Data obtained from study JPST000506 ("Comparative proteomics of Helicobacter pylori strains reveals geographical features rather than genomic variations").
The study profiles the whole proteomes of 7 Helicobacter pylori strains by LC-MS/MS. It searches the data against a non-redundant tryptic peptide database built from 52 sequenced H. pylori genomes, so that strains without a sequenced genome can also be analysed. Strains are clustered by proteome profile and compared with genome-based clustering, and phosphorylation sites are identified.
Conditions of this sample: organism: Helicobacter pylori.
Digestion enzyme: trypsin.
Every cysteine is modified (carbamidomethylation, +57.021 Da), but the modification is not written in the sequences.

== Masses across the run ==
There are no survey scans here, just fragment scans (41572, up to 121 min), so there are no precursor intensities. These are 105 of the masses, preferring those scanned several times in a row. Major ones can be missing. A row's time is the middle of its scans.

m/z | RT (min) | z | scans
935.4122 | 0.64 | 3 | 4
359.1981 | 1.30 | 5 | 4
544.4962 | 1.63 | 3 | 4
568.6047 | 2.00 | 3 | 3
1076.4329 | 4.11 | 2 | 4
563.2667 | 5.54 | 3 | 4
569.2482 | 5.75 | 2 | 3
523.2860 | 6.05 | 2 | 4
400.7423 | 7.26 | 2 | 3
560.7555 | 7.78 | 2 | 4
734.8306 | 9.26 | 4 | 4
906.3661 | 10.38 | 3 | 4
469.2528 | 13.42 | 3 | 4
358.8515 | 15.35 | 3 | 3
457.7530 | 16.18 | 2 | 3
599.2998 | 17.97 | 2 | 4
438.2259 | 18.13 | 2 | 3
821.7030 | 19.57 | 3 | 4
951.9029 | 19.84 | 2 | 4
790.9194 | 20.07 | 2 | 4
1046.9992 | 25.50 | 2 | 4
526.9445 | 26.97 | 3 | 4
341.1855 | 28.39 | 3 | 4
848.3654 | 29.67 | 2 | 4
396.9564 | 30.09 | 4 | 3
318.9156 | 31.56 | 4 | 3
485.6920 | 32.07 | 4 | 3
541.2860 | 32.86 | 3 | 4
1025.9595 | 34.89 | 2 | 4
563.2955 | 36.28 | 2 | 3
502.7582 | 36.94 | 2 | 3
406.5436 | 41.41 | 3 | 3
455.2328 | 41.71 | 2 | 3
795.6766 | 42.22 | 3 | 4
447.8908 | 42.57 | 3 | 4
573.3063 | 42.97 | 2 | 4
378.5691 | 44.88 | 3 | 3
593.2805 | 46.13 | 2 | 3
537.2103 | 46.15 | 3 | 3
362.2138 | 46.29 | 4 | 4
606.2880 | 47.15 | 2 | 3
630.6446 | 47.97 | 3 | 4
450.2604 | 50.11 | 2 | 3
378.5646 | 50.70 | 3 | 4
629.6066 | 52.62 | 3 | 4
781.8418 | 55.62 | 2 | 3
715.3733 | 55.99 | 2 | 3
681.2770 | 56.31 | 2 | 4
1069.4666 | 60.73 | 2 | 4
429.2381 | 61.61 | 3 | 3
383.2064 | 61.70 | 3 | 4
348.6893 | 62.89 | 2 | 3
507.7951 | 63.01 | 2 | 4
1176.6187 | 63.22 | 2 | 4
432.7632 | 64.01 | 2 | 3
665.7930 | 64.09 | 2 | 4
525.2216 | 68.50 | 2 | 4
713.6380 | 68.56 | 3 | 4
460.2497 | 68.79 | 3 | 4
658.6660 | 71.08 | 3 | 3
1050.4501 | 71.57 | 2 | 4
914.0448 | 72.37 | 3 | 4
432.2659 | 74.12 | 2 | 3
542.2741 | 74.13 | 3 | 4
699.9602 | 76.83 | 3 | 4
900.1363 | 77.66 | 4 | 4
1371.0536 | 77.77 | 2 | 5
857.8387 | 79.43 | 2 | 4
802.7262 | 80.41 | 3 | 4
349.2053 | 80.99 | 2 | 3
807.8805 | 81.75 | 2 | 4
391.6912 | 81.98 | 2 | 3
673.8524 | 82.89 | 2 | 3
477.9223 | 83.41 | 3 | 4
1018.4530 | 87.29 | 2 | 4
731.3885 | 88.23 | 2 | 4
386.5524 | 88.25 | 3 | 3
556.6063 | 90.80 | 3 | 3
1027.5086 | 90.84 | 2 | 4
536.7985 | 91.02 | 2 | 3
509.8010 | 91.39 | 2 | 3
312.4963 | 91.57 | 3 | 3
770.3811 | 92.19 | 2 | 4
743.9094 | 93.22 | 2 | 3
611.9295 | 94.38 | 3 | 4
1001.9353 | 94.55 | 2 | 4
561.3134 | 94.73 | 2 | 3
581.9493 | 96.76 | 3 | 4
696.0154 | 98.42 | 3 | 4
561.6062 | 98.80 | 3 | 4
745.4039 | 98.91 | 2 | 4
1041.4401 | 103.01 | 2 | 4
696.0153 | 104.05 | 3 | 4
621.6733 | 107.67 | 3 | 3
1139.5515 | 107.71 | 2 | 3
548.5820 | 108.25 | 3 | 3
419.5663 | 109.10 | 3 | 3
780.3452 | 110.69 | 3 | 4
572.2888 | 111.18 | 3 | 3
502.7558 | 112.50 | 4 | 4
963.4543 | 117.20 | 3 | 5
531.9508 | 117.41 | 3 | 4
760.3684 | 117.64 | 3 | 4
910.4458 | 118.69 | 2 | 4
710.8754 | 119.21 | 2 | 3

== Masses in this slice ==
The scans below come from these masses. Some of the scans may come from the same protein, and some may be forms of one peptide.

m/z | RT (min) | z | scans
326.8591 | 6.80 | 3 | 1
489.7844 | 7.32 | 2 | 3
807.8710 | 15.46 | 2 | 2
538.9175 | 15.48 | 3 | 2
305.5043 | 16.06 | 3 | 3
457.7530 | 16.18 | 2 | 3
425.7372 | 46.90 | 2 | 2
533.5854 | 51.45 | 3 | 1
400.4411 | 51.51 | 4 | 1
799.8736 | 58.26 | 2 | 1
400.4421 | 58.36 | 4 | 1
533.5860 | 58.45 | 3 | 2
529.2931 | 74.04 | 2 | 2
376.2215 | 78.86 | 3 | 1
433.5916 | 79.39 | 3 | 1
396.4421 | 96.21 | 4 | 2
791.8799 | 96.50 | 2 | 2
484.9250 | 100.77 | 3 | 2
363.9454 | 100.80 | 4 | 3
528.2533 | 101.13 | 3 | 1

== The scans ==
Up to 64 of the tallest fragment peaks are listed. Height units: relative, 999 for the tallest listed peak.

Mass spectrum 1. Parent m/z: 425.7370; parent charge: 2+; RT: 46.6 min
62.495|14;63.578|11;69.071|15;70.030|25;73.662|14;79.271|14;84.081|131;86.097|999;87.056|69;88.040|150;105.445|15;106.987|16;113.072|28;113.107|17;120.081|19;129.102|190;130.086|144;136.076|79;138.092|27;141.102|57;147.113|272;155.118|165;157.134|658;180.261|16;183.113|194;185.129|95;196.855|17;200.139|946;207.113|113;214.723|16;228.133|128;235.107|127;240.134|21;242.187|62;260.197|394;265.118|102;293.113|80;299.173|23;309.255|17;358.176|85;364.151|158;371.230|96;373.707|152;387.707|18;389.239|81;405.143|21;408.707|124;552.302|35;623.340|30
Fragment ions: 84.081 = K-NH3 immonium | 86.097 = L/I immonium | 87.056 = a1 | 129.102 = y1-H2O | 130.086 = y1-NH3 | 136.076 = Y immonium | 147.113 = y1 | 157.134 = internal LA-CO | 185.129 = internal LA | 200.139 = a2 | 207.113 = internal AY-CO | 228.133 = b2 | 235.107 = internal AY | 242.187 = y2-H2O | 260.197 = y2 | 265.118 = internal YE-CO | 293.113 = internal YE | 299.173 = b3 | 364.151 = internal AYE | 371.230 = y3-H2O | 389.239 = y3 | 552.302 = y4 | 623.340 = y5
Likeliest peptide: NLAYEIK - 98%

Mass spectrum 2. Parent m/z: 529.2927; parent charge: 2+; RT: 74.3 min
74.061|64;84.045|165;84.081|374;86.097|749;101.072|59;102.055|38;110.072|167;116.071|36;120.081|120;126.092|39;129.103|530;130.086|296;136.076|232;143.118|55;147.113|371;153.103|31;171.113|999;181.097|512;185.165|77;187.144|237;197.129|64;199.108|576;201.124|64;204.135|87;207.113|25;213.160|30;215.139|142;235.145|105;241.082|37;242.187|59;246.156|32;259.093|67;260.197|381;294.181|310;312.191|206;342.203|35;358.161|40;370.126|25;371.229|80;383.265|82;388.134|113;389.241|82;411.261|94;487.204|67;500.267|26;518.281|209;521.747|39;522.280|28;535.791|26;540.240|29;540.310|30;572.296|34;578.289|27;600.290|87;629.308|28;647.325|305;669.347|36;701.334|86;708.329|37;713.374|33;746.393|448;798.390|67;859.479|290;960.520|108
Fragment ions: 74.061 = T immonium | 84.045 = E-H2O immonium | 84.081 = K-NH3 immonium | 86.097 = L/I immonium | 102.055 = E immonium | 129.103 = y1-H2O | 130.086 = y1-NH3 | 147.113 = y1 | 171.113 = a2 | 181.097 = b2-H2O | 185.165 = internal LV-CO | 187.144 = internal TL-CO | 197.129 = internal TL-H2O | 199.108 = b2 | 213.160 = internal LV | 215.139 = internal TL | 241.082 = internal EE-H2O | 242.187 = y2-H2O | 259.093 = internal EE | 260.197 = y2 | 294.181 = b3-H2O | 312.191 = b3 | 342.203 = internal LVE | 358.161 = internal VEE | 370.126 = internal EEE-H2O | 371.229 = y3-H2O | 383.265 = a4 | 388.134 = internal EEE | 389.241 = y3 | 411.261 = b4 | 487.204 = internal VEEE | 500.267 = y4-H2O | 518.281 = y4 | 629.308 = y5-H2O | 647.325 = y5 | 669.347 = b6 | 746.393 = y6 | 798.390 = b7 | 859.479 = y7 | 960.520 = y8
Likeliest peptide: PTLVEEEIK - 99%

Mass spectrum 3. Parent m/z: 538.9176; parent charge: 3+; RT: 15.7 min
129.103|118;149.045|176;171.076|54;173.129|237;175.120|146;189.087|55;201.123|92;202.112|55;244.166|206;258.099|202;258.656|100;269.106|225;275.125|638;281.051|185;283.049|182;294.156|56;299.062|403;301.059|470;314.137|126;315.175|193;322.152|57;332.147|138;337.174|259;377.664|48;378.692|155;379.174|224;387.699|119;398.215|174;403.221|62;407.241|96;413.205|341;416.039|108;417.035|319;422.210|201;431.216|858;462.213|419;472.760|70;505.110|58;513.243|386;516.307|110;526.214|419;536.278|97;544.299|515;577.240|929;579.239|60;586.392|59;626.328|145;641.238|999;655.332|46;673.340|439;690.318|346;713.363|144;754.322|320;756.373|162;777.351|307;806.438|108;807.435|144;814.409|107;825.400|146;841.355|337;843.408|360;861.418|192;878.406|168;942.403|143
Fragment ions: 171.076 = internal TS-H2O | 173.129 = internal SL-CO | 175.120 = y1 | 189.087 = internal TS | 201.123 = internal SL | 275.125 = b2 | 294.156 = internal HGV | 314.137 = b3-H2O | 315.175 = y3-CH4SO | 322.152 = y2 | 332.147 = b3 | 337.174 = b6 2+ | 377.664 = y6 2+ | 378.692 = b7-H2O 2+ | 379.174 = y3 | 387.699 = b7 2+ | 403.221 = a4 | 407.241 = internal HGVI | 413.205 = b4-H2O | 422.210 = b8-H2O 2+ | 431.216 = b4 | 462.213 = y4-CH4SO | 516.307 = a5 | 526.214 = y4 | 544.299 = b5 | 577.240 = y5-CH4SO | 641.238 = y5 | 655.332 = b6-H2O | 673.340 = b6 | 690.318 = y6-CH4SO | 754.322 = y6 | 756.373 = b7-H2O | 777.351 = y7-CH4SO | 841.355 = y7 | 843.408 = b8-H2O | 861.418 = b8 | 878.406 = y8-CH4SO | 942.403 = y8
Likeliest peptide: HHGVIETSLDM(+15.99)GM(+15.99)R - 99%

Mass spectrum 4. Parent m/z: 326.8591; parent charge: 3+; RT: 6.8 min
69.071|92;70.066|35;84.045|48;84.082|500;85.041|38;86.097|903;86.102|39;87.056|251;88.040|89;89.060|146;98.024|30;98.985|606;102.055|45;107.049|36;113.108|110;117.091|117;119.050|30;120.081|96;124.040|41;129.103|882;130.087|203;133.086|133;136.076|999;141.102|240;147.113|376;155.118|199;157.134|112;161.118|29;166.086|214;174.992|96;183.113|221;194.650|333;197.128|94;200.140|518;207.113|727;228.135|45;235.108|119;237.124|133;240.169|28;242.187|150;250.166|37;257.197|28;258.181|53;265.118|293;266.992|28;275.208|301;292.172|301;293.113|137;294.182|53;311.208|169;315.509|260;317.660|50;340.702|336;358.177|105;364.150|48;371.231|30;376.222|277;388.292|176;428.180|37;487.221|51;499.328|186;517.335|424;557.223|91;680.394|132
Relative to scan 1, the neutral mass is about 128.10 Da heavier. Shared peaks include scan 1's b2 and y1. Shifted by that mass: that scan's y2 to 388.292 (y3 here), y3 to 517.335 (y4 here), y4 to 680.394 (y5 here).
Fragment ions: 84.045 = E-H2O immonium | 84.082 = K-NH3 immonium | 86.097 = L/I immonium | 87.056 = a1 | 102.055 = E immonium | 129.103 = y1-H2O | 130.087 = y1-NH3 | 136.076 = Y immonium | 147.113 = y1 | 194.650 = y3 2+ | 200.140 = a2 | 207.113 = internal AY-CO | 228.135 = b2 | 235.108 = internal AY | 242.187 = internal IK | 250.166 = y4-H2O 2+ | 257.197 = y2-H2O | 258.181 = y2-NH3 | 265.118 = internal YE-CO | 275.208 = y2 | 293.113 = internal YE | 340.702 = y5 2+ | 364.150 = internal AYE | 371.231 = internal EIK | 376.222 = y6 2+ | 388.292 = y3 | 499.328 = y4-H2O | 517.335 = y4 | 680.394 = y5
Likeliest peptide: NLAYEIKK - 99%

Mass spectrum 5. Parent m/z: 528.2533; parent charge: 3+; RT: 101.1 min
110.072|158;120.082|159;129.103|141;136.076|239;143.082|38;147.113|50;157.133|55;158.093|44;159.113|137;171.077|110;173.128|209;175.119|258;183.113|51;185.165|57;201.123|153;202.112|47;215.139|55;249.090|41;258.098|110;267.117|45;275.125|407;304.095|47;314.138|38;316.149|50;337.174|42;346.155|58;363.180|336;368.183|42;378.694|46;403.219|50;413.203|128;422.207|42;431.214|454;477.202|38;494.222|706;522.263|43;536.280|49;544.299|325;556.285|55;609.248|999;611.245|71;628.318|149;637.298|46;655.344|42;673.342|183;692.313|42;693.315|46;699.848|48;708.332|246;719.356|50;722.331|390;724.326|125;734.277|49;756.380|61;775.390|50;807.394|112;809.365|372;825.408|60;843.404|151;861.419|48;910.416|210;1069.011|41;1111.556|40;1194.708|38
Against scan 3, the neutral mass is about 31.99 Da lighter. The peaks in common include scan 3's b2, b4, b5, b6, b6 2+, b8 and y1. Moved by the same mass: scan 3's y4 to 494.222, y5 to 609.248, y6 to 722.331, y7 to 809.365, y8 to 910.416.
Fragment ions: 110.072 = H immonium | 158.093 = y1-NH3 | 173.128 = internal SL-CO | 175.119 = y1 | 183.113 = internal SL-H2O | 201.123 = internal SL | 275.125 = b2 | 304.095 = internal DMG | 314.138 = b3-H2O | 316.149 = internal SLD | 337.174 = b6 2+ | 346.155 = y3-NH3 | 363.180 = y3 | 378.694 = b7-H2O 2+ | 403.219 = a4 | 413.203 = b4-H2O | 422.207 = b8-H2O 2+ | 431.214 = b4 | 494.222 = y4 | 544.299 = b5 | 609.248 = y5 | 673.342 = b6 | 722.331 = y6 | 756.380 = b7-H2O | 809.365 = y7 | 843.404 = b8-H2O | 861.419 = b8 | 910.416 = y8
Likeliest peptide: HHGVIETSLDMGMR - 99%

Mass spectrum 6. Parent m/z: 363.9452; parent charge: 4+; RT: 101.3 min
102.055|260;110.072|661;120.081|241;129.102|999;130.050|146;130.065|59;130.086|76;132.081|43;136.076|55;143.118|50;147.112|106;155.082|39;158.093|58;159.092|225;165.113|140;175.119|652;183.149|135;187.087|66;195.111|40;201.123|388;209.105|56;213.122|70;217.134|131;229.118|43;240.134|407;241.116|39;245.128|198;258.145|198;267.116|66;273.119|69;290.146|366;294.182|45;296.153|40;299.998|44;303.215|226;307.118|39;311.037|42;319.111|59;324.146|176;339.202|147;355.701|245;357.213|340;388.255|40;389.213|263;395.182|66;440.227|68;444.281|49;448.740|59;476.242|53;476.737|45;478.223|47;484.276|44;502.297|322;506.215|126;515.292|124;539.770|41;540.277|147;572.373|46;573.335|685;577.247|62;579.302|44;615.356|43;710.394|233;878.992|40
Fragment ions: 102.055 = E immonium | 110.072 = H immonium | 158.093 = y1-NH3 | 159.092 = W immonium | 175.119 = y1 | 195.111 = y3 2+ | 201.123 = internal EV-CO | 209.105 = internal HA | 229.118 = internal EV | 240.134 = b2-H2O | 241.116 = b2-NH3 | 258.145 = b2 | 273.119 = y2-NH3 | 290.146 = y2 | 296.153 = internal WH-CO | 324.146 = internal WH | 339.202 = b3-H2O | 355.701 = y6 2+ | 357.213 = b3 | 389.213 = y3 | 395.182 = internal AWH | 440.227 = y7-NH3 2+ | 448.740 = y7 2+ | 476.242 = b8 2+ | 502.297 = y4 | 539.770 = y9-H2O 2+ | 573.335 = y5 | 710.394 = y6
Likeliest peptide: KEVEAWHALVDR - 99%

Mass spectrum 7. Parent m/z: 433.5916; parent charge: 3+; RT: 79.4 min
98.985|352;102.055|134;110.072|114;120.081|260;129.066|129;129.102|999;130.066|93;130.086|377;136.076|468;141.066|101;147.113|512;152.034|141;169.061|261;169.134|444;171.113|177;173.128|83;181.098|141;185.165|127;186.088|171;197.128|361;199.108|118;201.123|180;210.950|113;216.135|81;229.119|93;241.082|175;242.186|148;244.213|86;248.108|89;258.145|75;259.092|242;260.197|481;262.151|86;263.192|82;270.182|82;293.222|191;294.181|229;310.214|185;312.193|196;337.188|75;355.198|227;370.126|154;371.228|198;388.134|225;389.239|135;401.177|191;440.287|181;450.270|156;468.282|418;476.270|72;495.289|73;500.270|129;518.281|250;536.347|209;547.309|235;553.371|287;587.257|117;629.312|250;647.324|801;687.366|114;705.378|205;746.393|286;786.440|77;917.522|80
Relative to scan 2, the neutral mass is about 241.18 Da heavier. Recurring here: that scan's y1, y2, y3, y4, y5 and y6. Moved by the same mass: that scan's b2 to 440.287 (b4 here), b3 to 553.371 (b5 here).
Fragment ions: 102.055 = E immonium | 129.102 = y1-H2O | 130.086 = y1-NH3 | 147.113 = y1 | 242.186 = b2 | 260.197 = y2 | 294.181 = internal PTL-H2O | 312.193 = internal PTL | 370.126 = internal EEE-H2O | 371.228 = y3-H2O | 388.134 = internal EEE | 389.239 = y3 | 440.287 = b4 | 500.270 = y4-H2O | 518.281 = y4 | 536.347 = b5-NH3 | 553.371 = b5 | 629.312 = y5-H2O | 647.324 = y5 | 746.393 = y6
Likeliest peptide: LKPTLVEEEIK - 99%

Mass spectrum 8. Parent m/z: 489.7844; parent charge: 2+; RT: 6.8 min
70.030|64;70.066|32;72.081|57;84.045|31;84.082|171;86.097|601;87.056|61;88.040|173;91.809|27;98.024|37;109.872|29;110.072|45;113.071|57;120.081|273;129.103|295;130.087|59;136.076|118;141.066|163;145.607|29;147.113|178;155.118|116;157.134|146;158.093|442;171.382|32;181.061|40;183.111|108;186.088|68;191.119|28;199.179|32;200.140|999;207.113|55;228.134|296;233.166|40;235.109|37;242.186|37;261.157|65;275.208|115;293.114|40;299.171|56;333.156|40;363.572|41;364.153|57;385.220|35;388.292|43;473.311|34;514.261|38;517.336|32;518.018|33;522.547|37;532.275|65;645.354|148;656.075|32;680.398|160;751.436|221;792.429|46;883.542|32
The same neutral mass as scan 4, in a different charge state and at about the same time. Recurring here: scan 4's b2, y1, y2, y3, y4 and y5.
Fragment ions: 84.045 = E-H2O immonium | 84.082 = K-NH3 immonium | 86.097 = L/I immonium | 87.056 = a1 | 129.103 = y1-H2O | 130.087 = y1-NH3 | 136.076 = Y immonium | 147.113 = y1 | 200.140 = a2 | 207.113 = internal AY-CO | 228.134 = b2 | 235.109 = internal AY | 242.186 = internal IK | 275.208 = y2 | 293.114 = internal YE | 299.171 = b3 | 364.153 = internal AYE | 388.292 = y3 | 517.336 = y4 | 680.398 = y5 | 751.436 = y6
Likeliest peptide: NLAYEIKK - 99%
Likely co-fragmented peptide: NAFLEQQK/2 at m/z 489.26, with 186.088 = b2 | 333.156 = b3 | 532.275 = y4 | 645.354 = y5 | 792.429 = y6

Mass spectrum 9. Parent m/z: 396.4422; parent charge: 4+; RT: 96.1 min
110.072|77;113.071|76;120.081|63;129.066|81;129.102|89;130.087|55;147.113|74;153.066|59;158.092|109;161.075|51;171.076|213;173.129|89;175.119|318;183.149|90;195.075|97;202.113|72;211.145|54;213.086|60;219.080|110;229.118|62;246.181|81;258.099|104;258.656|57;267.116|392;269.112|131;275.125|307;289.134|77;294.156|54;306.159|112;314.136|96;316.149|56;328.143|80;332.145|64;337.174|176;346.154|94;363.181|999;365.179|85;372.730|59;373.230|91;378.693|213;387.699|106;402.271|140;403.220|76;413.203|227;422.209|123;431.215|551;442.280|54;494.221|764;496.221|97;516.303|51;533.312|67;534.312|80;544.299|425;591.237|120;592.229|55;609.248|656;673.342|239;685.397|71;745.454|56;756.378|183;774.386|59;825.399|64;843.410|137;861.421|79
Same neutral mass as scan 5, at another charge, but 5 min earlier. Shared peaks include that scan's b5, b6, b6 2+, b8, y1, y3, y4 and y5.
Fragment ions: 110.072 = H immonium | 158.092 = y1-NH3 | 175.119 = y1 | 229.118 = internal LD | 275.125 = b2 | 289.134 = y2-NH3 | 294.156 = internal HGV | 306.159 = y2 | 314.136 = b3-H2O | 316.149 = internal SLD | 332.145 = b3 | 337.174 = b6 2+ | 346.154 = y3-NH3 | 363.181 = y3 | 378.693 = b7-H2O 2+ | 387.699 = b7 2+ | 403.220 = a4 | 413.203 = b4-H2O | 422.209 = b8-H2O 2+ | 431.215 = b4 | 494.221 = y4 | 516.303 = a5 | 544.299 = b5 | 591.237 = y5-H2O | 609.248 = y5 | 673.342 = b6 | 756.378 = b7-H2O | 774.386 = b7 | 843.410 = b8-H2O | 861.421 = b8
Likeliest peptide: HHGVIETSLDMGMR - 99%

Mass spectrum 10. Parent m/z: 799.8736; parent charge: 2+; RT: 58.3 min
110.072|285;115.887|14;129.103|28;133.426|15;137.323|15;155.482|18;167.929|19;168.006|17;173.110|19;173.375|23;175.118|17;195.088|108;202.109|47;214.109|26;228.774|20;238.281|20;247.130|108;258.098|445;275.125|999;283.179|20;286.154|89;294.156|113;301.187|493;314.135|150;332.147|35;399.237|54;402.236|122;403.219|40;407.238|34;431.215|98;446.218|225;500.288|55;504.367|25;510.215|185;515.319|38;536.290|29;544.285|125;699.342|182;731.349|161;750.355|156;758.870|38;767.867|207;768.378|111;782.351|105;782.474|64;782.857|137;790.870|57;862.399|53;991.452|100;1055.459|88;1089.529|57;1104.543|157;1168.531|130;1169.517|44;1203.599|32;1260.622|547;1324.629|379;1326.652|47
Against scan 3, the neutral mass is about 16.00 Da lighter. Shared peaks include that scan's b2, b3, b4 and y1. Shifted by that mass: that scan's y4 to 510.215.
Fragment ions: 110.072 = H immonium | 175.118 = y1 | 247.130 = a2 | 275.125 = b2 | 294.156 = internal HGV | 314.135 = b3-H2O | 332.147 = b3 | 403.219 = a4 | 407.238 = internal HGVI | 431.215 = b4 | 446.218 = y4-CH4SO | 510.215 = y4 | 699.342 = y13-CH4SO 2+ | 731.349 = y13 2+ | 790.870 = precursor-H2O 2+ | 991.452 = y9-CH4SO | 1055.459 = y9 | 1089.529 = b10 | 1104.543 = y10-CH4SO | 1168.531 = y10 | 1203.599 = y11-CH4SO | 1260.622 = y12-CH4SO | 1324.629 = y12
Likeliest peptide: HHGVIETSLDM(+15.99)GMR - 50% / HHGVIETSLDMGM(+15.99)R - 50%
Localization is not certain.

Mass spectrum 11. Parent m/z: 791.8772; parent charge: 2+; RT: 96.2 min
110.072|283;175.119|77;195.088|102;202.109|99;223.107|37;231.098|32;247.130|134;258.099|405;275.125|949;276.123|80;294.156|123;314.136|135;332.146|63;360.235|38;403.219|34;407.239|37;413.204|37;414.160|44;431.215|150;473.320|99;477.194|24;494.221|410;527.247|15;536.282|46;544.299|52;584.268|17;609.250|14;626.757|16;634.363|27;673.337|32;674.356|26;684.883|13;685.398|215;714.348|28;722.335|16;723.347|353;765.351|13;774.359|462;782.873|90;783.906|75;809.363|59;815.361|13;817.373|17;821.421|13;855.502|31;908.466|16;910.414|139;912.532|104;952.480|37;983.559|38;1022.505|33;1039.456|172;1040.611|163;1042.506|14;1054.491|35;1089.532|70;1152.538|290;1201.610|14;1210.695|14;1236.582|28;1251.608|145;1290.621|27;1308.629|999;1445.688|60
The same neutral mass as scan 9, at another charge and at about the same time. The peaks in common include scan 9's b2, b3, b4, b5, b6, y1, y4 and y5.
Fragment ions: 110.072 = H immonium | 175.119 = y1 | 195.088 = internal HG | 231.098 = internal ET | 247.130 = a2 | 275.125 = b2 | 294.156 = internal HGV | 314.136 = b3-H2O | 332.146 = b3 | 403.219 = a4 | 407.239 = internal HGVI | 413.204 = b4-H2O | 431.215 = b4 | 477.194 = y4-NH3 | 494.221 = y4 | 544.299 = b5 | 609.250 = y5 | 673.337 = b6 | 714.348 = y13-H2O 2+ | 722.335 = y6 | 723.347 = y13 2+ | 782.873 = precursor-H2O 2+ | 809.363 = y7 | 910.414 = y8 | 1039.456 = y9 | 1089.532 = b10 | 1152.538 = y10 | 1251.608 = y11 | 1290.621 = y12-H2O | 1308.629 = y12 | 1445.688 = y13
Likeliest peptide: HHGVIETSLDMGMR - 99%

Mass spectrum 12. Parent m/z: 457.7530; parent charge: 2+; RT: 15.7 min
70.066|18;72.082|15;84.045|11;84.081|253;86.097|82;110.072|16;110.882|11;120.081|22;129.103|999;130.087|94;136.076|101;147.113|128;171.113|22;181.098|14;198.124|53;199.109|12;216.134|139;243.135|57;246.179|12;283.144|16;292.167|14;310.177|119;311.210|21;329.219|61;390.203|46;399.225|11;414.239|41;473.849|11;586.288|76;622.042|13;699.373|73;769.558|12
Fragment ions: 84.045 = E-H2O immonium | 84.081 = K-NH3 immonium | 86.097 = L/I immonium | 120.081 = F immonium | 129.103 = y1-H2O | 130.087 = y1-NH3 | 136.076 = Y immonium | 147.113 = y1 | 198.124 = b2-H2O | 199.109 = b2-NH3 | 216.134 = b2 | 292.167 = y2-H2O | 310.177 = y2 | 311.210 = b3-H2O | 329.219 = b3 | 390.203 = internal IEF | 414.239 = y6 2+ | 586.288 = y4 | 699.373 = y5
Likeliest peptide: SKIEFYK - 99%

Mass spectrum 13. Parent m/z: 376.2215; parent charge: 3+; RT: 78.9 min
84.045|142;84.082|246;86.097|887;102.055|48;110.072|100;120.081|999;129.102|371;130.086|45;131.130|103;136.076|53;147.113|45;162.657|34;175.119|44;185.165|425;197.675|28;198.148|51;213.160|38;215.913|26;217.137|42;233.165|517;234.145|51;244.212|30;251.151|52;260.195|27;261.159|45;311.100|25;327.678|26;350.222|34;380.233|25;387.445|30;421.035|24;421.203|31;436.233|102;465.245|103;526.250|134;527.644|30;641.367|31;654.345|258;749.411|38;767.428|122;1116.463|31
Fragment ions: 84.045 = E-H2O immonium | 84.082 = K-NH3 immonium | 86.097 = L/I immonium | 102.055 = E immonium | 120.081 = F immonium | 129.102 = y1-H2O | 130.086 = y1-NH3 | 136.076 = Y immonium | 147.113 = y1 | 185.165 = internal IV-CO | 213.160 = internal IV | 233.165 = a2 | 234.145 = y2 | 261.159 = b2 | 327.678 = y5 2+ | 526.250 = y4 | 654.345 = y5 | 749.411 = y6-H2O | 767.428 = y6
Likeliest peptide: FIVIKYESK - 99%

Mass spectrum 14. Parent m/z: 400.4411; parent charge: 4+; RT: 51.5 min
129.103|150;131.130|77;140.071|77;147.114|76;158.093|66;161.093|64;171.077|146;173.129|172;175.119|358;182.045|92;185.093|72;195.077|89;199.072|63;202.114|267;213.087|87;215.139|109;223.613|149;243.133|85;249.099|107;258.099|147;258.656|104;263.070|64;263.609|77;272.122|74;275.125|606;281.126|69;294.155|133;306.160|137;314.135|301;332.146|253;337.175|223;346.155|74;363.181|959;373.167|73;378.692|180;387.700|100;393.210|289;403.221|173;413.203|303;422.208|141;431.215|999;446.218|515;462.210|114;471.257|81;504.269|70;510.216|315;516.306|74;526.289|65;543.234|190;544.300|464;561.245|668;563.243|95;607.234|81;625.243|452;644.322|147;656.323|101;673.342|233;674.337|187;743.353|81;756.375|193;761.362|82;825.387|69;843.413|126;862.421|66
Relative to scan 3, the neutral mass is about 16.00 Da lighter. The peaks in common include scan 3's b2, b3, b4, b5, b6, b6 2+, b7 2+ and y1. Shifted by that mass: scan 3's y2 to 306.160, y3 to 363.181, y4 to 510.216, y5 to 625.243.
Fragment ions: 158.093 = y1-NH3 | 175.119 = y1 | 215.139 = internal IE-CO | 243.133 = internal IE | 263.070 = internal DM(+15.99) | 275.125 = b2 | 294.155 = internal HGV | 306.160 = y2 | 314.135 = b3-H2O | 332.146 = b3 | 337.175 = b6 2+ | 346.155 = y3-NH3 | 363.181 = y3 | 378.692 = b7-H2O 2+ | 387.700 = b7 2+ | 403.221 = a4 | 413.203 = b4-H2O | 422.208 = b8-H2O 2+ | 431.215 = b4 | 446.218 = y4-CH4SO | 510.216 = y4 | 516.306 = a5 | 526.289 = b5-H2O | 544.300 = b5 | 561.245 = y5-CH4SO | 607.234 = y5-H2O | 625.243 = y5 | 673.342 = b6 | 756.375 = b7-H2O | 761.362 = y7-CH4SO | 843.413 = b8-H2O
Likeliest peptide: HHGVIETSLDM(+15.99)GMR - 99%

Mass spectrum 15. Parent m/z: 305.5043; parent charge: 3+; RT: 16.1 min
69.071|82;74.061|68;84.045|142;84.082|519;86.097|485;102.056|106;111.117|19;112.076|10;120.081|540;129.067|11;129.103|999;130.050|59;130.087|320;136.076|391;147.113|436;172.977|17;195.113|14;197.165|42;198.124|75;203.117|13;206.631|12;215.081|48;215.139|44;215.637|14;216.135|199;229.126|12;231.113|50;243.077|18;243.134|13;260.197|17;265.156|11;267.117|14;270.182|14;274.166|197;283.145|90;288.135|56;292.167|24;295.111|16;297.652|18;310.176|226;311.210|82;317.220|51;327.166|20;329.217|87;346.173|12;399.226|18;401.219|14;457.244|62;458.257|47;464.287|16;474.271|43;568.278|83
The same neutral mass as scan 12, in a different charge state and at about the same time. The peaks in common include that scan's b2, b3, y1 and y2.
Fragment ions: 74.061 = y1 2+ | 84.045 = E-H2O immonium | 84.082 = K-NH3 immonium | 86.097 = L/I immonium | 102.056 = E immonium | 120.081 = F immonium | 129.103 = y1-H2O | 130.087 = y1-NH3 | 136.076 = Y immonium | 147.113 = y1 | 198.124 = b2-H2O | 215.139 = internal IE-CO | 216.135 = b2 | 229.126 = y3 2+ | 243.134 = internal IE | 292.167 = y2-H2O | 310.176 = y2 | 311.210 = b3-H2O | 329.217 = b3 | 457.244 = y3 | 458.257 = b4 | 568.278 = y4-H2O
Likeliest peptide: SKIEFYK - 95%

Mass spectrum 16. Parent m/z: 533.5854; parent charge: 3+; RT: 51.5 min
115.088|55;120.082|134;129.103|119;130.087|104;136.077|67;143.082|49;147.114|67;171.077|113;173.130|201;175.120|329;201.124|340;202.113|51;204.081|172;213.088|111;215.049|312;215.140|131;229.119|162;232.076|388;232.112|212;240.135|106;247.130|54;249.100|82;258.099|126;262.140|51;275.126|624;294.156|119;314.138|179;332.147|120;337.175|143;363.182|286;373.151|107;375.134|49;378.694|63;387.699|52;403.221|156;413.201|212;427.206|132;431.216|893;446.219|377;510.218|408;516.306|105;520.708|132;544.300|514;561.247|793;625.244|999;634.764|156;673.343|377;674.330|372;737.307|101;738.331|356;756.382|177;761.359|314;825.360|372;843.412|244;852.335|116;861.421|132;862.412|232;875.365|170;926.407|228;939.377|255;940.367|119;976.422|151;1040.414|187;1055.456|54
Same neutral mass as scan 14, in a different charge state and at about the same time. The peaks in common include that scan's b5, b6, b6 2+, b7 2+, y1, y3, y4 and y5.
Fragment ions: 173.130 = internal SL-CO | 175.120 = y1 | 201.124 = internal SL | 229.119 = internal LD | 247.130 = a2 | 275.126 = b2 | 294.156 = internal HGV | 314.138 = b3-H2O | 332.147 = b3 | 337.175 = b6 2+ | 363.182 = y3 | 378.694 = b7-H2O 2+ | 387.699 = b7 2+ | 403.221 = a4 | 413.201 = b4-H2O | 431.216 = b4 | 446.219 = y4-CH4SO | 510.218 = y4 | 516.306 = a5 | 544.300 = b5 | 561.247 = y5-CH4SO | 625.244 = y5 | 673.343 = b6 | 674.330 = y6-CH4SO | 738.331 = y6 | 756.382 = b7-H2O | 761.359 = y7-CH4SO | 825.360 = y7 | 843.412 = b8-H2O | 861.421 = b8 | 862.412 = y8-CH4SO | 926.407 = y8 | 1055.456 = y9
Likeliest peptide: HHGVIETSLDM(+15.99)GMR - 85% / HHGVIETSLDMGM(+15.99)R - 15%
Localization is not certain.
Likely co-fragmented peptide: ACVDLTSDYM(+15.99)HDR/3 at m/z 533.56, with 232.076 = b2 | 427.206 = y3 | 737.307 = y5 | 852.335 = y6 | 1040.414 = y8

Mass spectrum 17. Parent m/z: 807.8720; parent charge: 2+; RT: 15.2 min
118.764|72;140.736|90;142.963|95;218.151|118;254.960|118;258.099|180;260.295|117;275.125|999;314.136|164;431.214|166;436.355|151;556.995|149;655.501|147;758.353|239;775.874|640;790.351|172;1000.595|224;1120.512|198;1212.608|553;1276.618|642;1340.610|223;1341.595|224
Compared with scan 11, this peptide measures about 31.99 Da heavier. Shared peaks include that scan's b2 and b4. Moved by the same mass: scan 11's y12 to 1340.610.
Fragment ions: 275.125 = b2 | 314.136 = b3-H2O | 431.214 = b4 | 775.874 = precursor-CH4SO 2+ | 1276.618 = y12-CH4SO | 1340.610 = y12
Likeliest peptide: HHGVIETSLDM(+15.99)GM(+15.99)R - 60%

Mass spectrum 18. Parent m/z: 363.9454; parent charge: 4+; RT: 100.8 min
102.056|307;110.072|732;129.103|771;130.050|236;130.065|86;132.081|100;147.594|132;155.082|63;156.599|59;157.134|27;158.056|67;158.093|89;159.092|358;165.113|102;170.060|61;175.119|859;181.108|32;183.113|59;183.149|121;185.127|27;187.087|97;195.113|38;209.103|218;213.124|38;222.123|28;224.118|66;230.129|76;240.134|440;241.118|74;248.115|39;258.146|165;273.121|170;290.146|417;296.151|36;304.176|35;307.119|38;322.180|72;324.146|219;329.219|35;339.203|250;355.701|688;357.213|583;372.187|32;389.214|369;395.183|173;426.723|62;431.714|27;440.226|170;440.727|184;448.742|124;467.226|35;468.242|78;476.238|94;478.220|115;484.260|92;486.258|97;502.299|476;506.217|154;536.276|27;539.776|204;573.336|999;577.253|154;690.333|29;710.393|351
Same precursor as scan 6. Recurring here: that scan's y2, y3, y3 2+, y4, y5, y6, y6 2+ and y7 2+.
Fragment ions: 102.056 = E immonium | 110.072 = H immonium | 157.134 = internal AL-CO | 158.093 = y1-NH3 | 159.092 = W immonium | 175.119 = y1 | 181.108 = internal HA-CO | 185.127 = internal AL | 195.113 = y3 2+ | 209.103 = internal HA | 240.134 = b2-H2O | 241.118 = b2-NH3 | 258.146 = b2 | 273.121 = y2-NH3 | 290.146 = y2 | 296.151 = internal WH-CO | 324.146 = internal WH | 329.219 = a3 | 339.203 = b3-H2O | 355.701 = y6 2+ | 357.213 = b3 | 372.187 = b6 2+ | 389.214 = y3 | 395.183 = internal AWH | 431.714 = b7-H2O 2+ | 440.226 = y7-NH3 2+ | 440.727 = y7-NH3 2+ M+1 | 448.742 = y7 2+ | 468.242 = b4-H2O | 476.238 = b8 2+ | 484.260 = y8 2+ | 486.258 = b4 | 502.299 = y4 | 539.776 = y9-H2O 2+ | 573.336 = y5 | 710.393 = y6
Likeliest peptide: KEVEAWHALVDR - 99%

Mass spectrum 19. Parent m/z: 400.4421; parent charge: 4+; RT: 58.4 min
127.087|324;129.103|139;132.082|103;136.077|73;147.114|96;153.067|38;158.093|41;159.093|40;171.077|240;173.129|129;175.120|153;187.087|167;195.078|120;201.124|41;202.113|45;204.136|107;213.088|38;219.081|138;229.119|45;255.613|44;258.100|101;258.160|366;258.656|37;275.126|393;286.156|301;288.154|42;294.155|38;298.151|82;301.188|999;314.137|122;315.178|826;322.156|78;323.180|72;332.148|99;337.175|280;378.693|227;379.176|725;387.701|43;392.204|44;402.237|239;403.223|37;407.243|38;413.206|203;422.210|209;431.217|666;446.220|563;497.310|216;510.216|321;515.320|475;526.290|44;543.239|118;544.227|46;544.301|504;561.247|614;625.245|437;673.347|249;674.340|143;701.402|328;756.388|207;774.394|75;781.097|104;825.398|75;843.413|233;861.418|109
The same precursor as scan 14, but 7 min later. A modification may sit on another residue here, which would move the fragments between the two sites. The peaks in common include that scan's b4, b5, b6, b6 2+, b7 2+, y1, y4 and y5.
Fragment ions: 153.067 = y2-NH3 2+ | 158.093 = y1-NH3 | 173.129 = internal SL-CO | 175.120 = y1 | 201.124 = internal SL | 229.119 = internal LD | 255.613 = y4 2+ | 275.126 = b2 | 294.155 = internal HGV | 314.137 = b3-H2O | 315.178 = y3-CH4SO | 322.156 = y2 | 332.148 = b3 | 337.175 = b6 2+ | 378.693 = b7-H2O 2+ | 379.176 = y3 | 387.701 = b7 2+ | 403.223 = a4 | 407.243 = internal HGVI | 413.206 = b4-H2O | 422.210 = b8-H2O 2+ | 431.217 = b4 | 446.220 = y4-CH4SO | 510.216 = y4 | 526.290 = b5-H2O | 544.301 = b5 | 561.247 = y5-CH4SO | 625.245 = y5 | 673.347 = b6 | 756.388 = b7-H2O | 774.394 = b7 | 843.413 = b8-H2O | 861.418 = b8
Likeliest peptide: HHGVIETSLDMGM(+15.99)R - 99%
Likely co-fragmented peptide: VWLTPGK/2 at m/z 400.74, with 147.114 = y1 | 204.136 = y2 | 286.156 = b2 | 301.188 = y3 | 402.237 = y4 | 515.320 = y5 | 701.402 = y6

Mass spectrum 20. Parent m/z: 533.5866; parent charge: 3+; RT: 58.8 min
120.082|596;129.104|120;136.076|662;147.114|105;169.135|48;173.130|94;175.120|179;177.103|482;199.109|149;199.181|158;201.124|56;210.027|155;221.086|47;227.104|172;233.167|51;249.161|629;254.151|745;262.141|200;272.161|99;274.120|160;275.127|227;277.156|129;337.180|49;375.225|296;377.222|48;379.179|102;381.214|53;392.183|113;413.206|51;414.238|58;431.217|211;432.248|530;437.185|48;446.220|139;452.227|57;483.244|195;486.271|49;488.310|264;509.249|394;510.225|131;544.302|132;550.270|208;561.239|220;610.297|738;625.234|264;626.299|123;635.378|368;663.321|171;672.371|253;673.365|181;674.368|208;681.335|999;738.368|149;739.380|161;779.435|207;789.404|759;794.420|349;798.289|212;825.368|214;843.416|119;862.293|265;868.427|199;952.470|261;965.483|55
Same neutral mass as scan 19, in a different charge state and at about the same time. The peaks in common include scan 19's b2, b4, b5, b6 2+, y1, y3 and y4.
Fragment ions: 175.120 = y1 | 275.127 = b2 | 337.180 = b6 2+ | 379.179 = y3 | 413.206 = b4-H2O | 431.217 = b4 | 446.220 = y4-CH4SO | 510.225 = y4 | 544.302 = b5 | 825.368 = y7 | 843.416 = b8-H2O
Likeliest peptide: HHGVIETSLDMGM(+15.99)R - 75% / HHGVIETSLDM(+15.99)GMR - 10%
Localization is not certain.
Likely co-fragmented peptide: GTLLATGGYGR/2 at m/z 533.29, with 272.161 = b3 | 452.227 = y4 | 509.249 = y5 | 610.297 = y6 | 681.335 = y7 | 794.420 = y8

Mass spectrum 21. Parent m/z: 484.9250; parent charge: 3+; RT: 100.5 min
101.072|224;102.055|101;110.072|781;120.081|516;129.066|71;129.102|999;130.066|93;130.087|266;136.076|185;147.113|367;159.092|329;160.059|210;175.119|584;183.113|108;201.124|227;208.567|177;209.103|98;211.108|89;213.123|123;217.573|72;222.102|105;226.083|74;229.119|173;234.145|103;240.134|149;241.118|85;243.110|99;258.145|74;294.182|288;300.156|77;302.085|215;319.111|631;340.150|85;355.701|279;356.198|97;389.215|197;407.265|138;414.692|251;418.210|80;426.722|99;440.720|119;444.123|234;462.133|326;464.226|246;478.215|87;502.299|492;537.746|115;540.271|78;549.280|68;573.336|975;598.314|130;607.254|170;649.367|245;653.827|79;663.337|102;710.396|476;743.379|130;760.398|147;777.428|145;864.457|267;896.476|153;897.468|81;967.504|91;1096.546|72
Same neutral mass as scan 18, at another charge and at about the same time. Recurring here: that scan's b2, y1, y3, y4, y5, y6 and y6 2+.
Fragment ions: 102.055 = E immonium | 110.072 = H immonium | 159.092 = W immonium | 175.119 = y1 | 240.134 = b2-H2O | 241.118 = b2-NH3 | 258.145 = b2 | 300.156 = internal VEA | 355.701 = y6 2+ | 389.215 = y3 | 440.720 = b7 2+ | 502.299 = y4 | 540.271 = b5-NH3 | 573.336 = y5 | 598.314 = y10 2+ | 653.827 = y11-H2O 2+ | 710.396 = y6 | 743.379 = b6 | 896.476 = y7 | 967.504 = y8 | 1096.546 = y9
Likeliest peptide: KEVEAWHALVDR - 99%

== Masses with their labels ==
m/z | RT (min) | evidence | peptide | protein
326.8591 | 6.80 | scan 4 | NLAYEIKK | rpsF
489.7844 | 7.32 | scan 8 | NLAYEIKK | rpsF
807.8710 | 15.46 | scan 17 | HHGVIETSLDM(+15.99)GM(+15.99)R (uncertain) | rpsF, if the peptide is right
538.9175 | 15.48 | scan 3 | HHGVIETSLDM(+15.99)GM(+15.99)R | rpsF
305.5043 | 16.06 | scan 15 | SKIEFYK | rpsF
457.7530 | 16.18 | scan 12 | SKIEFYK | rpsF
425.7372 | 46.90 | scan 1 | NLAYEIK | rpsF
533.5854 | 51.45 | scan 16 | HHGVIETSLDM(+15.99)GMR (site uncertain) | rpsF
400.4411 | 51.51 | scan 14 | HHGVIETSLDM(+15.99)GMR | rpsF
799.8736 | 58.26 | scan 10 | HHGVIETSLDM(+15.99)GMR (site uncertain) | rpsF
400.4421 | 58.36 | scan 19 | HHGVIETSLDMGM(+15.99)R | rpsF
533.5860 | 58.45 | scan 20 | HHGVIETSLDMGM(+15.99)R (site uncertain) | rpsF
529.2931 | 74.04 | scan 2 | PTLVEEEIK | rpsF
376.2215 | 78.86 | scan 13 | FIVIKYESK | rpsF
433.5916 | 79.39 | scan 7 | LKPTLVEEEIK | rpsF
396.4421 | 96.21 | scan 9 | HHGVIETSLDMGMR | rpsF
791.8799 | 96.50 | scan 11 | HHGVIETSLDMGMR | rpsF
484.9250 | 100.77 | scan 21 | KEVEAWHALVDR | rpsF
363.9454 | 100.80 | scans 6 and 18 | KEVEAWHALVDR | rpsF
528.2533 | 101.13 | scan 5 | HHGVIETSLDMGMR | rpsF

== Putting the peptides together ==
- Scans 1, 2, 3, 4, 5, 6, 7, 8, 9, 10, 11, 12, 13, 14, 15, 16, 18, 19, 20 and 21: 8 peptides of Small ribosomal subunit protein bS6 (rpsF, P56013). These scans cover residues 10-27, 33-54 and 88-108 of its 142 residues. Scan 17 may belong here too.